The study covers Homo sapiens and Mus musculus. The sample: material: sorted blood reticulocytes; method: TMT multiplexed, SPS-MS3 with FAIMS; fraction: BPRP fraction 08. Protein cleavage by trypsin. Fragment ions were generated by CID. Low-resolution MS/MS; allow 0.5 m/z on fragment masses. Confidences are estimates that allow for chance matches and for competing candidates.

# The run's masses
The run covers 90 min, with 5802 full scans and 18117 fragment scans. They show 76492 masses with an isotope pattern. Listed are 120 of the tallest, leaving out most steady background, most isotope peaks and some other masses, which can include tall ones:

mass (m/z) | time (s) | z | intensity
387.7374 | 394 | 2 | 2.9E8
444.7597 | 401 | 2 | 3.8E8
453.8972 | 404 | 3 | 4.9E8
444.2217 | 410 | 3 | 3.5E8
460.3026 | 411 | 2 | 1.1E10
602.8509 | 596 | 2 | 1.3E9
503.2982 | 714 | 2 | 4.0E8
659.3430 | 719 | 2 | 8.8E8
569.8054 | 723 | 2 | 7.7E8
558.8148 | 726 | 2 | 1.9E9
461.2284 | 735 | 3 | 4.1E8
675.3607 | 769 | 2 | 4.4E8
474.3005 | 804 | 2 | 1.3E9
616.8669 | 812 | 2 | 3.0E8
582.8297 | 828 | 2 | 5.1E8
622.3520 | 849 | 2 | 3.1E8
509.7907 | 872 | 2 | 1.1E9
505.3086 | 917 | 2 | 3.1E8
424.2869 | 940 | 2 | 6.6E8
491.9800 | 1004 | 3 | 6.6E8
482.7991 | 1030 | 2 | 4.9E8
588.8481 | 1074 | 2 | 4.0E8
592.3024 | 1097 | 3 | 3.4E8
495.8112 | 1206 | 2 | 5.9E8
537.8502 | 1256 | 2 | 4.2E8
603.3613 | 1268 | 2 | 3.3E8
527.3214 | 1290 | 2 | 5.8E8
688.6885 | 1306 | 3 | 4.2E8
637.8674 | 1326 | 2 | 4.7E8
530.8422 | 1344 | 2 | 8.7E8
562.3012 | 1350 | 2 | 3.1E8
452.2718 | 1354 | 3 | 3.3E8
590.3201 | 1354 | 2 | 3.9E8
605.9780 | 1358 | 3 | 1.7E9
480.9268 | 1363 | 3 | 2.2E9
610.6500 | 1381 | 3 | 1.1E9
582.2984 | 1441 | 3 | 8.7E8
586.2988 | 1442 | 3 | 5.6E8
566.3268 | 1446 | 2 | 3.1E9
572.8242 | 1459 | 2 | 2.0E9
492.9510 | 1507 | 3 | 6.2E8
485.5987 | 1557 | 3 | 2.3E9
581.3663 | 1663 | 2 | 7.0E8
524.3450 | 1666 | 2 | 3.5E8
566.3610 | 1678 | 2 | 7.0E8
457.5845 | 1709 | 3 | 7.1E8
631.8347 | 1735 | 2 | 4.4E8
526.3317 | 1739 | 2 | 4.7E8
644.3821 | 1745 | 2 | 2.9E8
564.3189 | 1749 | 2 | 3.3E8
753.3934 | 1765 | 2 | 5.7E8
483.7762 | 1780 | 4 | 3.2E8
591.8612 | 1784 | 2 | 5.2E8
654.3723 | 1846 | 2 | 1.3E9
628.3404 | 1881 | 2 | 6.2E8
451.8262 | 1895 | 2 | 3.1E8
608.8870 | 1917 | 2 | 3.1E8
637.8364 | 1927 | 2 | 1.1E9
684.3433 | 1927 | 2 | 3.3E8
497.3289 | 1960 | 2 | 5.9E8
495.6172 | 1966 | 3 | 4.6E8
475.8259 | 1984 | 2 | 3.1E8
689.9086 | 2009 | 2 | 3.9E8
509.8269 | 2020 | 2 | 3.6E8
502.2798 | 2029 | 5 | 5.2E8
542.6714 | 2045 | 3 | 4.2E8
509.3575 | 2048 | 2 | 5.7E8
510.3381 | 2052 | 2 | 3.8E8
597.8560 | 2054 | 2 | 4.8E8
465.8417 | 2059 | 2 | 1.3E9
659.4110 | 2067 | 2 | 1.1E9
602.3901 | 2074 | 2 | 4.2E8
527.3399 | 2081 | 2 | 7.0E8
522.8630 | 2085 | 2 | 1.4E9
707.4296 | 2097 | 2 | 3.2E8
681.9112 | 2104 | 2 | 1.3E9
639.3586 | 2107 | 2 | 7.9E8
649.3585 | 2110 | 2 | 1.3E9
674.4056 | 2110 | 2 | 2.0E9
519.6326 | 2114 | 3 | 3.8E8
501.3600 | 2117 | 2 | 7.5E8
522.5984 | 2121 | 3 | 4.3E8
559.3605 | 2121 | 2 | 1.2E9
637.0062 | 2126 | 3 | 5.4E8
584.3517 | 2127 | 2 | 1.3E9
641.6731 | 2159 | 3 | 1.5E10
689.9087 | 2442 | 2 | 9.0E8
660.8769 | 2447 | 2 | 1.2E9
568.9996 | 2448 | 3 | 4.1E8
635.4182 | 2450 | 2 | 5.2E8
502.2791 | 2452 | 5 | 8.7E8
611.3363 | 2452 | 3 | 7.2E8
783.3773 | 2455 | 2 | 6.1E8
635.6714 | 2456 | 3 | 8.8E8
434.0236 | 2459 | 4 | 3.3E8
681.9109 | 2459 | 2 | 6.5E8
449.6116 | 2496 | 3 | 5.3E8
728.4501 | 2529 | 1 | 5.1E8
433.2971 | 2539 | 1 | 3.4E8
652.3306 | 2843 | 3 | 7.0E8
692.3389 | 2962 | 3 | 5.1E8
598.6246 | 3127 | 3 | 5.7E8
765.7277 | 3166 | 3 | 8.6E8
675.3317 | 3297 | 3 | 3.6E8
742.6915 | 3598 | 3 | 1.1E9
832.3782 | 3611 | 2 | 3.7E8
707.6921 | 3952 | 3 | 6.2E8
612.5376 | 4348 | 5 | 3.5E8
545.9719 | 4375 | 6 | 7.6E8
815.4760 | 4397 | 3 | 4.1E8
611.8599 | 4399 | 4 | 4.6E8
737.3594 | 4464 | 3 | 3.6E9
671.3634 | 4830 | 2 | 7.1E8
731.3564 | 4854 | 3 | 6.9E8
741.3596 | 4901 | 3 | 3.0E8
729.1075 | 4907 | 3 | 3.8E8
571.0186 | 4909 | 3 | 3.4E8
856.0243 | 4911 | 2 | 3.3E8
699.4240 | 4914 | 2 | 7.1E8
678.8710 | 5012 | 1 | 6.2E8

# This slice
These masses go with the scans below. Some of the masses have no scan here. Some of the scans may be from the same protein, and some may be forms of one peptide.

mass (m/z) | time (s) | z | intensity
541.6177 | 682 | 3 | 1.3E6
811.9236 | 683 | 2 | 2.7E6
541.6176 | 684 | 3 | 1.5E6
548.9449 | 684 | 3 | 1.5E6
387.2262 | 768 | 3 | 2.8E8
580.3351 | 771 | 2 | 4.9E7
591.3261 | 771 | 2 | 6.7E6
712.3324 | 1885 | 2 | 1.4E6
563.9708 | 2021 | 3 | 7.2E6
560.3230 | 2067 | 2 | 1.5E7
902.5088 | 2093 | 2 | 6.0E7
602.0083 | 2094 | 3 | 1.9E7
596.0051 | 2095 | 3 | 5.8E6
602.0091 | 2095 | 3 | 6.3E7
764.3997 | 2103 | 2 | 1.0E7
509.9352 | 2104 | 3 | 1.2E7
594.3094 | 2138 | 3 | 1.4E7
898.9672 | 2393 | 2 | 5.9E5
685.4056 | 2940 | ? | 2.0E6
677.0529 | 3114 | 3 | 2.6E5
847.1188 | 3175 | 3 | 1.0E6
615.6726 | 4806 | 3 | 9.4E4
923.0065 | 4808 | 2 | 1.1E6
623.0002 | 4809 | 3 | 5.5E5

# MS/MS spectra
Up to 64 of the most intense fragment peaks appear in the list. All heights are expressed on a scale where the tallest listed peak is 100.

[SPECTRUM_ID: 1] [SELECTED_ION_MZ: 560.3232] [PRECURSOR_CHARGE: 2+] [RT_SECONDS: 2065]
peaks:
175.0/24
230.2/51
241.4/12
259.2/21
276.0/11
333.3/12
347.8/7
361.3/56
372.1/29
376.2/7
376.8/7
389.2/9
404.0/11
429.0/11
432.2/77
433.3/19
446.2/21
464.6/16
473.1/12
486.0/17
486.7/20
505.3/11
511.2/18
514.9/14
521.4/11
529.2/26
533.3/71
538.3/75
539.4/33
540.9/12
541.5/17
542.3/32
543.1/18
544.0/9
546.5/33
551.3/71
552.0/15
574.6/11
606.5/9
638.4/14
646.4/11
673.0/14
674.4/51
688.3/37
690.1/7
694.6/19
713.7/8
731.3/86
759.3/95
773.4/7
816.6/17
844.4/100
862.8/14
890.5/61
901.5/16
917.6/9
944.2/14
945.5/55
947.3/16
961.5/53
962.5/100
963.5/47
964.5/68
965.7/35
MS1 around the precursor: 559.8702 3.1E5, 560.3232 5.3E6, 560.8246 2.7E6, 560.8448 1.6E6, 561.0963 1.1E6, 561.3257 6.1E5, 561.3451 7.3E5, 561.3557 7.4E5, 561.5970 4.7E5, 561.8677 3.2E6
Peak assignments: y1 175.0, y2 276.0, a1 333.3, b1 361.3, y3-NH3 372.1, y3 389.2, a2 404.0, b2 432.2, b2 isotope 433.3, y4 446.2, a3 533.3, prec-H2O++ 551.3, b4 674.4, y6 688.3, b5 731.3, y7 759.3, b6 844.4, b7 945.5
Matches:
* [TMT6plex]-MAELGLTR	secure, 98%
Source protein: Ankyrin repeat and SOCS box protein 6 (Asb6, Q91ZU1)

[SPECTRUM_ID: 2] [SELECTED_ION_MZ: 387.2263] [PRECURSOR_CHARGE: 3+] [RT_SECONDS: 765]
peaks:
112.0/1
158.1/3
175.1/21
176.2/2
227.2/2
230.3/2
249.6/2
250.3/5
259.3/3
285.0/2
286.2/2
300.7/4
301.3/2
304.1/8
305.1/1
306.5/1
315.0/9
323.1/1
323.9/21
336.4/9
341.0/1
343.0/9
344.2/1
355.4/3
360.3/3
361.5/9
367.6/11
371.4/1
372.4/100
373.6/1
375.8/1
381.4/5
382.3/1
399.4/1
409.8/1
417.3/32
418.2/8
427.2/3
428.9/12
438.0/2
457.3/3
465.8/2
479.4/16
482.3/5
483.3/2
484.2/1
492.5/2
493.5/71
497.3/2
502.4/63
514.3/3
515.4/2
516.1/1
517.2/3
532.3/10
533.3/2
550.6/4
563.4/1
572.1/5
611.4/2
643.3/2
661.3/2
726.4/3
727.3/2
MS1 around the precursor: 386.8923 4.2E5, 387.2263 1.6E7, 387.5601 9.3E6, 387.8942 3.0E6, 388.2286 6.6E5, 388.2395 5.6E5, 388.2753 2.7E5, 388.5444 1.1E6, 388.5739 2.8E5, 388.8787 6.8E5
Peak assignments: y1-NH3 158.1, y1 175.1, b2++ 250.3, y2 304.1, b3++ 315.0, b4++ 372.4, y3 417.3, y3 isotope 418.2, b5++ 428.9, b2-NH3 482.3, b2-NH3 isotope 483.3, b6++ 493.5, y4 532.3, y4 isotope 533.3, y5 661.3, b4-NH3 726.4, b4-NH3 isotope 727.3
Matches:
* [TMT6plex]-LREDLER	secure, 99%
Source protein: Small ribosomal subunit protein uS13 (Rps18, P62270) (or a close relative)

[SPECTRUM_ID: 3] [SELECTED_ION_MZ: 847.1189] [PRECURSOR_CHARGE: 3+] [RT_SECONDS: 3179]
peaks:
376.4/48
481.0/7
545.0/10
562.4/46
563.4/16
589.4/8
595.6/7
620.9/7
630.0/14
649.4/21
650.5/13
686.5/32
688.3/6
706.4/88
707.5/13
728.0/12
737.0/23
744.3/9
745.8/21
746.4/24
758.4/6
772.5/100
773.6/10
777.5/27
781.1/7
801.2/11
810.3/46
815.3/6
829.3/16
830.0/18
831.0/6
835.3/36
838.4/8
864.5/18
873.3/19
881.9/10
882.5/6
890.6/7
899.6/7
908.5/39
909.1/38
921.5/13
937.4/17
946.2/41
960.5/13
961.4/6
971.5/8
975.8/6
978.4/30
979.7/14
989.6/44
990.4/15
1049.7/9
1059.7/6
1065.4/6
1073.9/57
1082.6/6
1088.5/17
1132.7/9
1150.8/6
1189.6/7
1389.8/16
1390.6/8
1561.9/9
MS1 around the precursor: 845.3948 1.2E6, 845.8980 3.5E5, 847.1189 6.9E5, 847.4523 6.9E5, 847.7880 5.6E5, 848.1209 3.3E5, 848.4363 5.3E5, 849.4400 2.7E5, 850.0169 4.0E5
Peak assignments: y1 376.4, b9++ 545.0, y2 562.4, y2 isotope 563.4, b11-H2O++ 630.0, y3 649.4, b12-H2O++ 686.5, y4-H2O 688.3, y4 706.4, y4 isotope 707.5, b13-H2O++ 737.0, b5 744.3, b13++ 745.8, b14-H2O++ 772.5, y5 777.5, b15-H2O++ 801.2, b15++ 810.3, b16++ 838.4, y6 864.5, b17-H2O++ 873.3, b17++ 881.9, b18-H2O++ 908.5, y7 921.5, b19++ 946.2, y8-H2O 960.5, y8-H2O isotope 961.4, b8-H2O 971.5, y8 978.4, b8 or b20++ 989.6, y9 1049.7, b21-H2O++ 1073.9, b21++ 1082.6, b9 1088.5, y10-H2O 1132.7, y10 1150.8, b10 1189.6, b12 1389.8, b12 isotope 1390.6, b14 1561.9
Matches:
* [TMT6plex]-AVDTQTGSVTSLTAGGSAGSWK[TMT6plex]	secure, 99%
Source protein: Acylamino-acid-releasing enzyme (Apeh, Q8R146)

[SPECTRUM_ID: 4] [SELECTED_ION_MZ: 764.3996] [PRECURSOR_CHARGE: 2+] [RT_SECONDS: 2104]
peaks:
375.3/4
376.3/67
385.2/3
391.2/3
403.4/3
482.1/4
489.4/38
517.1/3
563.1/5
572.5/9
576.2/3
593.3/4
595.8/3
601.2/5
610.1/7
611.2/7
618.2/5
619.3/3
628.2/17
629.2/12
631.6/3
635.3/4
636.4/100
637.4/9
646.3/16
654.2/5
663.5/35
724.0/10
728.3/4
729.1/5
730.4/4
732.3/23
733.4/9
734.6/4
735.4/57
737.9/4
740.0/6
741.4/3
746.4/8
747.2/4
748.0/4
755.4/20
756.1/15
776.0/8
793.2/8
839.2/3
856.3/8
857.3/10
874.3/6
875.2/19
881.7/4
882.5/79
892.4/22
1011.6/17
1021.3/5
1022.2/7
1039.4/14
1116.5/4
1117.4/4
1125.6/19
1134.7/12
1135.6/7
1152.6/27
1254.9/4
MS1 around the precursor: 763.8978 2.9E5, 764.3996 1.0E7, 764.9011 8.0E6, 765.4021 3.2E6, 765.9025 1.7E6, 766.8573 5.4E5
Peak assignments: y1 376.3, b4-H2O 385.2, y2 489.4, b5 517.1, y8++ or b6-H2O 628.2, y3 636.4, y3 isotope 637.4, b6 646.3, y9++ 663.5, y4 735.4, prec-H2O++ 755.4, b7 793.2, y5 882.5, b8 892.4, y6 1011.6, b9 1039.4, y7 1125.6, b10 1152.6
Matches:
* TTAENEFVM[Oxidation]LK[TMT6plex]	secure, 99%
Source protein: Keratin, type II cytoskeletal 5 (KRT5, P13647, Homo sapiens) (or a close relative), a common contaminant

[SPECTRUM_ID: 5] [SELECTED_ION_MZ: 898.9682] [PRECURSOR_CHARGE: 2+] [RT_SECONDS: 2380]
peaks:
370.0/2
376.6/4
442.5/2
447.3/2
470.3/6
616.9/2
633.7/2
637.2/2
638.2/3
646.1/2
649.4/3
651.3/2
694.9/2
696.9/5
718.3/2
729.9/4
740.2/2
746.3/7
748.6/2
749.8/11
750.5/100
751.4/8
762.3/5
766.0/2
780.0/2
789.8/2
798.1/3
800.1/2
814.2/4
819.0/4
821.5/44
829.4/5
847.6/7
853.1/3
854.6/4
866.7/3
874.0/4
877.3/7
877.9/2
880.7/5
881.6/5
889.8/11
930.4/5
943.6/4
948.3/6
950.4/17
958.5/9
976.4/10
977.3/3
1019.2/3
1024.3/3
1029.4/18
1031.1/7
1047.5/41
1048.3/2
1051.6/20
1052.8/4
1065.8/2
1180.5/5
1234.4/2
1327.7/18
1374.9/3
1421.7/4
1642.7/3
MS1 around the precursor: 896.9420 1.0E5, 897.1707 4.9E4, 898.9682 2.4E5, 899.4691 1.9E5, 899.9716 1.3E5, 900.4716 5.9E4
Peak assignments: b5 470.3, b7 746.3, y12++ 749.8, y5 750.5, y5 isotope 751.4, y6 821.5, b8-H2O 829.4, b8 847.6, prec-H2O++ 889.8, y7 950.4, b9-H2O 958.5, b9 976.4, b9 isotope 977.3, b10-H2O 1029.4, b10 1047.5, b10 isotope 1048.3, y8 1051.6, y9 1180.5, y10 1327.7, b14 1421.7
Matches:
* VAEGIFETEAPGGYK[TMT6plex]	secure, 99%
Source protein: Glyoxalase domain-containing protein 4 (Glod4, Q9CPV4)

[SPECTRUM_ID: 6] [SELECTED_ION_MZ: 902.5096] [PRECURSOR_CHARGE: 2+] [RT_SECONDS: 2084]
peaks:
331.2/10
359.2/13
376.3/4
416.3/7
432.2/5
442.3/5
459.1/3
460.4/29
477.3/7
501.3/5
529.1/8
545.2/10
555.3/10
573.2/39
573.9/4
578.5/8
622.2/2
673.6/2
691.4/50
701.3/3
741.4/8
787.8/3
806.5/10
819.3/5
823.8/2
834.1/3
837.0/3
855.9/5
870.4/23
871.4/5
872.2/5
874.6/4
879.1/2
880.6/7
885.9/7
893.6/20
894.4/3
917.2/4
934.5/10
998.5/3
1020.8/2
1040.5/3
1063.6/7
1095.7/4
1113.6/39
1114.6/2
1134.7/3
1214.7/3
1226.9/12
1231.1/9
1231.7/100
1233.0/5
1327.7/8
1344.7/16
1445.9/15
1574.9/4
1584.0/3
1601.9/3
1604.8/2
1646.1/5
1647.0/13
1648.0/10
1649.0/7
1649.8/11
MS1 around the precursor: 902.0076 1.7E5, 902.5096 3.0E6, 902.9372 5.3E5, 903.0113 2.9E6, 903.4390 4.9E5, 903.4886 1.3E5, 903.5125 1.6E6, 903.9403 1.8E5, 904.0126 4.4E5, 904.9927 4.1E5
Peak assignments: a1 331.2, b1 359.2, y1 376.3, a2 432.2, b2-H2O 442.3, b2 460.4, y2 477.3, a3 545.2, b3-H2O 555.3, b3 573.2, y3 578.5, y4 691.4, b5 741.4, y5 806.5, b6 870.4, b6 isotope 871.4, prec-H2O++ 893.6, y6 934.5, b7 998.5, y7 1063.6, b8-H2O 1095.7, b8 1113.6, b8 isotope 1114.6, y8 1134.7, y9-NH3 1214.7, b9 1226.9, y9 1231.7, y10 1344.7, y11 1445.9
Matches:
* [TMT6plex]-ETLPAEQDLTTK[TMT6plex]	secure, 99%
Source protein: Proteasome subunit alpha type-1 (Psma1, Q9R1P4)

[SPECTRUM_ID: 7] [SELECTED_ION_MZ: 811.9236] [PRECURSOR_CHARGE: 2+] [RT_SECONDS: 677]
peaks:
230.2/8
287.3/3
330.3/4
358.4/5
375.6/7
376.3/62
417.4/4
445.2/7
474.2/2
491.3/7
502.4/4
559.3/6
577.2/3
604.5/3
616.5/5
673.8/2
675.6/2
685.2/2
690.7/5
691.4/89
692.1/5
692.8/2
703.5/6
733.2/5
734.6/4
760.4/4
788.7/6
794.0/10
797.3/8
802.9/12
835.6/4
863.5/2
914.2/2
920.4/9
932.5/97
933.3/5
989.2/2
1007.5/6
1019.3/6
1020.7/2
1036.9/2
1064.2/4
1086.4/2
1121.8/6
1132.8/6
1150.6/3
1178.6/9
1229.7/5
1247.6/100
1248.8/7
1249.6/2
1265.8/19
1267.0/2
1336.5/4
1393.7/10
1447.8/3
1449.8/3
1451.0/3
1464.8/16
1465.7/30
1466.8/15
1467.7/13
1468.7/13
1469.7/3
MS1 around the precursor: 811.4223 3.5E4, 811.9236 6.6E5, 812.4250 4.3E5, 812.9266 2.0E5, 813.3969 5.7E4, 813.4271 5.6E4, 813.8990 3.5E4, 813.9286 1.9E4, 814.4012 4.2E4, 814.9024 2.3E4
Peak assignments: b1 287.3, a2 330.3, y1 376.3, a3 417.4, b3 445.2, y2 491.3, b4 502.4, b5 559.3, y3 604.5, b6 616.5, y4 691.4, b7 703.5, b8 760.4, prec-H2O++ 802.9, y6 863.5, y7 920.4, b10 932.5, b10 isotope 933.3, y8 1007.5, b11 1019.3, y11 1178.6, b13-H2O 1229.7, b13 1247.6, b13 isotope 1248.8, y12 1265.8
Matches:
* [TMT6plex]-GASGGGSGGDSLDK[TMT6plex]	secure, 99%
Source protein: 4'-phosphopantetheine phosphatase (Pank4, Q80YV4)

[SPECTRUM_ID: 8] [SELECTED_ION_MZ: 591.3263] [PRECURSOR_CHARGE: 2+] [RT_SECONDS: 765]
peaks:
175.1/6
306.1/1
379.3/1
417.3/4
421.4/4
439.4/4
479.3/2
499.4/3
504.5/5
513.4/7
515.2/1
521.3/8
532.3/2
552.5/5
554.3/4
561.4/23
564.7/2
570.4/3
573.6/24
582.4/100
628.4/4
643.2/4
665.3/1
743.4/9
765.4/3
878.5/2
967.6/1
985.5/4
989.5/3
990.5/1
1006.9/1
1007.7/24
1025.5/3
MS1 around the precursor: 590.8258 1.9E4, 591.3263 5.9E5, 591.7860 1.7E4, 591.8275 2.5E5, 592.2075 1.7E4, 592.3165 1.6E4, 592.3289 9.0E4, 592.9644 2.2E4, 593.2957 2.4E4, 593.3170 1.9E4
Relative to scan 2, this peptide measures about 21.98 Da heavier. The peaks in common include scan 2's y1 and y3. Moved by the same mass: that scan's y4 to 554.3.
Peak assignments: y1 175.1, y3 417.3, b2 499.4, y4 554.3, prec-H2O++ 582.4, b3 628.4, y5-H2O 665.3, b4 765.4, b5 878.5, b6-H2O 989.5, b6 1007.7
Matches:
* [TMT6plex]-LREDLER plus a sodium ion in place of a proton (+21.982 Da), site not determined	probable, 90%
Source protein: Small ribosomal subunit protein uS13 (Rps18, P62270) (or a close relative)

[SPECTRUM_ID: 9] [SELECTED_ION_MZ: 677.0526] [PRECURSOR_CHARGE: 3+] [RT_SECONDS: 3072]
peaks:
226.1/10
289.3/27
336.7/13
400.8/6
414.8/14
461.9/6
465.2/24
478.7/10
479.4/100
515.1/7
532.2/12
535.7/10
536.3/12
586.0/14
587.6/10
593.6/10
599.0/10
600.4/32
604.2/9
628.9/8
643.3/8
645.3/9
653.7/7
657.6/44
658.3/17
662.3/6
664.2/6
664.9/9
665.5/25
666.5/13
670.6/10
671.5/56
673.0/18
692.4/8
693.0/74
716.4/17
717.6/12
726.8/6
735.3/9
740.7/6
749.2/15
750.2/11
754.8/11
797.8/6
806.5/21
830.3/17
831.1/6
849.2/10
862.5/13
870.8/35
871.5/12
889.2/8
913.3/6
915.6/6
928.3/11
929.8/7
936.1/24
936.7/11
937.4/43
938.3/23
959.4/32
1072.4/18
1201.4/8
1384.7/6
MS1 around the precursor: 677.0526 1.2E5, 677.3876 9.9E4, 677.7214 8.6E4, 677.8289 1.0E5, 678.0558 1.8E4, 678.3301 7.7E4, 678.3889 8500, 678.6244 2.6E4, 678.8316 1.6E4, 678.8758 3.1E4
Peak assignments: y2 289.3, b3++ 414.8, b4++ 479.4, y4-NH3 515.1, y4 532.2, b5++ 535.7, b6++ 600.4, y5 645.3, b7++ 657.6, y11++ 665.5, b8++ 693.0, y6 716.4, b9-H2O++ 740.7, b10++ 806.5, y7 830.3, b11++ 870.8, b12++ 928.3, y8 959.4, y9 1072.4, y10 1201.4, b8 1384.7
Matches:
* [TMT6plex]-K[TMT6plex]LQEIENAINENR	secure, 99%
Source protein: FERM domain-containing protein 4A (Frmd4a, Q8BIE6)

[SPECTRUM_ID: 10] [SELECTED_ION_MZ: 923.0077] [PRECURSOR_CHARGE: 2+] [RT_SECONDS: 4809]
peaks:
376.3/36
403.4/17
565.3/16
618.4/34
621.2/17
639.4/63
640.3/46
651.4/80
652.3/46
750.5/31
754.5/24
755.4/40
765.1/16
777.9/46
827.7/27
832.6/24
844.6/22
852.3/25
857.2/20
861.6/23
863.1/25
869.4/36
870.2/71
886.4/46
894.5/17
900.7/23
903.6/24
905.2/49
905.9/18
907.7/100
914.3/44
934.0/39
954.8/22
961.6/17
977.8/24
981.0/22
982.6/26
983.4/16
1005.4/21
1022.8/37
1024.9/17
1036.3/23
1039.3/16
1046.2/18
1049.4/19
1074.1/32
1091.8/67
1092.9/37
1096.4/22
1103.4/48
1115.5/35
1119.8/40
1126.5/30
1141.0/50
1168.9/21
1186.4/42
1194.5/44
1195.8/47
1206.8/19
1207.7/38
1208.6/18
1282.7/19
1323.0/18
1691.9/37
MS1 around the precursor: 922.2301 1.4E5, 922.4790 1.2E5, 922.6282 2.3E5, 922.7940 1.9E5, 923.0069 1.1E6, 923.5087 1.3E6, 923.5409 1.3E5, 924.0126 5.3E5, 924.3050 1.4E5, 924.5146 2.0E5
Peak assignments: y1 376.3, b3-H2O 621.2, b3 639.4, y4 651.4, y5 750.5, b4 754.5, b5 869.4, prec-H2O++ 914.3, y8 1091.8, y8 isotope 1092.9, b8 1194.5, y9 1206.8
Matches:
* [TMT6plex]-FFDDDLLVSTSK[TMT6plex]	secure, 98%
Source protein: Retinal rod rhodopsin-sensitive cGMP 3',5'-cyclic phosphodiesterase subunit delta (Pde6d, O55057)

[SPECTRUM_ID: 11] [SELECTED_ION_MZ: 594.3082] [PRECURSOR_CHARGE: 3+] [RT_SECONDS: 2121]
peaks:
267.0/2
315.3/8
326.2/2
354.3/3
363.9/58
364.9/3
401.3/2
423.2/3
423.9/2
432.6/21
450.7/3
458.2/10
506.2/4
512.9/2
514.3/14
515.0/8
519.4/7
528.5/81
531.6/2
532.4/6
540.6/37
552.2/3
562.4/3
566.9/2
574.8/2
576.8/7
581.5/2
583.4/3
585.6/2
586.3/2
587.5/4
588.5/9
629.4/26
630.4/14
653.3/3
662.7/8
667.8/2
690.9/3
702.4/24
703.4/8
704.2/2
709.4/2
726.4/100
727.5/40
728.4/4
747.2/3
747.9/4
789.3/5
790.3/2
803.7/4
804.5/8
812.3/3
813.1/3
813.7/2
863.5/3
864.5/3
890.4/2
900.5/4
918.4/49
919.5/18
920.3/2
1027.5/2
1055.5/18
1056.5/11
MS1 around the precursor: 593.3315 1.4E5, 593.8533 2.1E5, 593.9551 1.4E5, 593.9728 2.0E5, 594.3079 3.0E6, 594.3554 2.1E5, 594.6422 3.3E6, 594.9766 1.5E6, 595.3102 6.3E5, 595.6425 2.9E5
Peak assignments: y6++ 363.9, y3 401.3, y7++ 432.6, b6-H2O++ 450.7, b2 458.2, y4-H2O 514.3, b7++ 528.5, y4 532.4, y9++ 540.6, b8++ 576.8, b3 587.5, prec-H2O+++ 588.5, y5 629.4, y5 isotope 630.4, b10++ 690.9, b4 702.4, b4 isotope 703.4, y6 726.4, y6 isotope 727.5, y7 863.5, b6 918.4, b6 isotope 919.5, b7 1055.5, b7 isotope 1056.5
Matches:
* [TMT6plex]-LDEDSEHPPMILR	secure, 99%
Source protein: WD repeat domain phosphoinositide-interacting protein 2 (Wipi2, Q80W47)

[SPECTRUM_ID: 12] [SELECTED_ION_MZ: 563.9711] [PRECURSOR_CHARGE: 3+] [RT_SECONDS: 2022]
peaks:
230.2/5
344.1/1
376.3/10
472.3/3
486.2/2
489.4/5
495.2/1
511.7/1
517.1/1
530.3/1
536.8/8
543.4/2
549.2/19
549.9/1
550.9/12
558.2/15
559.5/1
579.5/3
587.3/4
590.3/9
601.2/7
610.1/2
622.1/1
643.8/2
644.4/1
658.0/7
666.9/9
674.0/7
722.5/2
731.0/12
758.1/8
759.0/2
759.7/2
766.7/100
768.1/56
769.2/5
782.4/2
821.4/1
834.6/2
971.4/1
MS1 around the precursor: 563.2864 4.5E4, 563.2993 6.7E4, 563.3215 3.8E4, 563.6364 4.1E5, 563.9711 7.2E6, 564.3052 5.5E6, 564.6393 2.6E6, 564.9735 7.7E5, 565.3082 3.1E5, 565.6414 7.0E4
Peak assignments: y1 376.3, y2-NH3 472.3, y2 489.4, b6++ 550.9, prec-H2O+++ 558.2, y3 590.3, b7++ 601.2, b8++ 658.0, y8++ 674.0, b4 821.4
Matches:
* [TMT6plex]-NWQYQETIK[TMT6plex] plus a sodium ion in place of a proton (+21.982 Da), site not determined	uncertain, 40%
Source protein: 26S proteasome non-ATPase regulatory subunit 6 (Psmd6, Q99JI4), if the peptide is right

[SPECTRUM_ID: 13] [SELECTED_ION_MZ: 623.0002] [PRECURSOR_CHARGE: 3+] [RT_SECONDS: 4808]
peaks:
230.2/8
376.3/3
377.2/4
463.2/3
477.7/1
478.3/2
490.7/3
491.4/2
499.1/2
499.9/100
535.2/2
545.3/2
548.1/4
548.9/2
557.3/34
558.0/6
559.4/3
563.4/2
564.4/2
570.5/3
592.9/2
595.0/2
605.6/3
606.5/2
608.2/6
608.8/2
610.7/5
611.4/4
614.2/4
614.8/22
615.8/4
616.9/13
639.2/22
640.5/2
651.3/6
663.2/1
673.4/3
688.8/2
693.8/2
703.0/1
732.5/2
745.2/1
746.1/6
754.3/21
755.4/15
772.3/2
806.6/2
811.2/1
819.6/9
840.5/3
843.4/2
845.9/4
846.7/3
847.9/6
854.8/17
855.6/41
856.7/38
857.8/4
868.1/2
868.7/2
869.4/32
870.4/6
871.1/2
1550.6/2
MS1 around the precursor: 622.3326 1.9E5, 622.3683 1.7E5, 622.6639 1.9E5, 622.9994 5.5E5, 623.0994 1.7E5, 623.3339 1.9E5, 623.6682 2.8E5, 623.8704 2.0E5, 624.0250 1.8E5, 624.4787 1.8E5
Peak assignments: none made
Matches: not identified

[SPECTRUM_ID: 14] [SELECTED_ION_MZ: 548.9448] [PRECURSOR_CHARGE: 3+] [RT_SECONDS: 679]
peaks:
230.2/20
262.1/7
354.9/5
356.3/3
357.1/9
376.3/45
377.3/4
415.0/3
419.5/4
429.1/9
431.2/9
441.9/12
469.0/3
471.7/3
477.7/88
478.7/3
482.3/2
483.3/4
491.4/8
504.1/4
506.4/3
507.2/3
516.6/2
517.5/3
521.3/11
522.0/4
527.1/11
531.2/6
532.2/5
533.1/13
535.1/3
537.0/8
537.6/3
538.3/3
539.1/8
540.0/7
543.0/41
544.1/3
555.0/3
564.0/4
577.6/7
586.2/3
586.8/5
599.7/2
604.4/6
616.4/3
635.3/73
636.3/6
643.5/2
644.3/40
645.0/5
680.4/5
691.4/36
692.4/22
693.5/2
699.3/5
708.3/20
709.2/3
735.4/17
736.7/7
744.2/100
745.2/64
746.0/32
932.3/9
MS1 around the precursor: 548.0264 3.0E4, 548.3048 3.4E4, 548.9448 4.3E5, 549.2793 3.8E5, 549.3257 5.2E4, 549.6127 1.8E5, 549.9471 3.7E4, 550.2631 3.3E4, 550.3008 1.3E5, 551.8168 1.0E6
Relative to scan 7, this peptide measures about 21.98 Da heavier. Shared peaks include that scan's b6, y1, y2, y3 and y4.
Peak assignments: y1 376.3, y1 isotope 377.3, b10++ 477.7, y2 491.4, b11++ 521.3, prec-H2O+++ 543.0, y3 604.4, b6 616.4, b13++ 635.3, y12++ 644.3, y4 691.4
Matches:
* [TMT6plex]-GASGGGSGGDSLDK[TMT6plex] with a sodium ion in place of a proton (+21.982 Da) (unlocalised)	probable, 90%
Source protein: 4'-phosphopantetheine phosphatase (Pank4, Q80YV4)

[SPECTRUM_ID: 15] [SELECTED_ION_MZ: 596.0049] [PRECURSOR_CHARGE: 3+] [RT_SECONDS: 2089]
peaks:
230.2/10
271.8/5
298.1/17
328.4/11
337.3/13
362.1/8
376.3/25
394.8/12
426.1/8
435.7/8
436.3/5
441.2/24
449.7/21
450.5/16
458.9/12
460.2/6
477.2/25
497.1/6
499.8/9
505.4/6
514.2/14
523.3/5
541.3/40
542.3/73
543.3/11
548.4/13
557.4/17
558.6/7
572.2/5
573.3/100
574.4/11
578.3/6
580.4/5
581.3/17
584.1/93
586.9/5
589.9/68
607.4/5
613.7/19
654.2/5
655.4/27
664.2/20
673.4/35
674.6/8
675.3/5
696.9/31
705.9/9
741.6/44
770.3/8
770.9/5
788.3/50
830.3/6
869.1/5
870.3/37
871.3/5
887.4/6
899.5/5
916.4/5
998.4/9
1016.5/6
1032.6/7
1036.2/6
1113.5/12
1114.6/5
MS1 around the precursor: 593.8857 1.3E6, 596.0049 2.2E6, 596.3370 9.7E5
Peak assignments: none made
Matches: no peptide assigned

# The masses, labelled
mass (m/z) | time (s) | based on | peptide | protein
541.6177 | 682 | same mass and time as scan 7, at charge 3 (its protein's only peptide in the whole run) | [TMT6plex]-GASGGGSGGDSLDK[TMT6plex] | Pank4 (rests on one peptide)
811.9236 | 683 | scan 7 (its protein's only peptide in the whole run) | [TMT6plex]-GASGGGSGGDSLDK[TMT6plex] | Pank4 (rests on one peptide)
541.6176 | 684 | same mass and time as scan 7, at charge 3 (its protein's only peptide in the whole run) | [TMT6plex]-GASGGGSGGDSLDK[TMT6plex] | Pank4 (rests on one peptide)
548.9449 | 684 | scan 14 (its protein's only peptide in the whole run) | [TMT6plex]-GASGGGSGGDSLDK[TMT6plex] plus a sodium ion in place of a proton (+21.982 Da), site not determined | Pank4 (rests on one peptide)
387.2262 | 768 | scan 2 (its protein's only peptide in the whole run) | [TMT6plex]-LREDLER | Rps18 (or a close relative) (rests on one peptide)
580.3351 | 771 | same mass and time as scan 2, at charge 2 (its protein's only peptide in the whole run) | [TMT6plex]-LREDLER | Rps18 (or a close relative) (rests on one peptide)
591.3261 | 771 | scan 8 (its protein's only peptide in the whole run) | [TMT6plex]-LREDLER with a sodium ion in place of a proton (+21.982 Da) (unlocalised) | Rps18 (or a close relative) (rests on one peptide)
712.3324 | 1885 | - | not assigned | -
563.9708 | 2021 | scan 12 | [TMT6plex]-NWQYQETIK[TMT6plex] and a sodium ion in place of a proton (+21.982 Da), position not fixed by the fragments (only a guess) | Psmd6, if the peptide is right
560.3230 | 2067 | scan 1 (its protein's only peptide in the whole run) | [TMT6plex]-MAELGLTR | Asb6 (rests on one peptide)
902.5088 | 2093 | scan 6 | [TMT6plex]-ETLPAEQDLTTK[TMT6plex] | Psma1
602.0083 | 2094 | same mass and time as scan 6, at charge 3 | [TMT6plex]-ETLPAEQDLTTK[TMT6plex] | Psma1
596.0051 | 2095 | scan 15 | not assigned | -
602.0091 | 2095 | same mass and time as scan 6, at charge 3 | [TMT6plex]-ETLPAEQDLTTK[TMT6plex] | Psma1
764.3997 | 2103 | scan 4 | TTAENEFVM[Oxidation]LK[TMT6plex] | KRT5 of Homo sapiens (or a close relative), a contaminant
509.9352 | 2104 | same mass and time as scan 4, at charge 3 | TTAENEFVM[Oxidation]LK[TMT6plex] | KRT5 of Homo sapiens (or a close relative), a contaminant
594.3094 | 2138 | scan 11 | [TMT6plex]-LDEDSEHPPMILR | Wipi2
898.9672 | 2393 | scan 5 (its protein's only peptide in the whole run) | VAEGIFETEAPGGYK[TMT6plex] | Glod4 (rests on one peptide)
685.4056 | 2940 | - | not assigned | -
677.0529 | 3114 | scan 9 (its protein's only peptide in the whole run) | [TMT6plex]-K[TMT6plex]LQEIENAINENR | Frmd4a (rests on one peptide)
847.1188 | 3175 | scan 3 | [TMT6plex]-AVDTQTGSVTSLTAGGSAGSWK[TMT6plex] | Apeh
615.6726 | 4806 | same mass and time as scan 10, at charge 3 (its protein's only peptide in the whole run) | [TMT6plex]-FFDDDLLVSTSK[TMT6plex] | Pde6d (rests on one peptide)
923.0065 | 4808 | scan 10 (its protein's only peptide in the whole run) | [TMT6plex]-FFDDDLLVSTSK[TMT6plex] | Pde6d (rests on one peptide)
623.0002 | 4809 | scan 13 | not assigned | -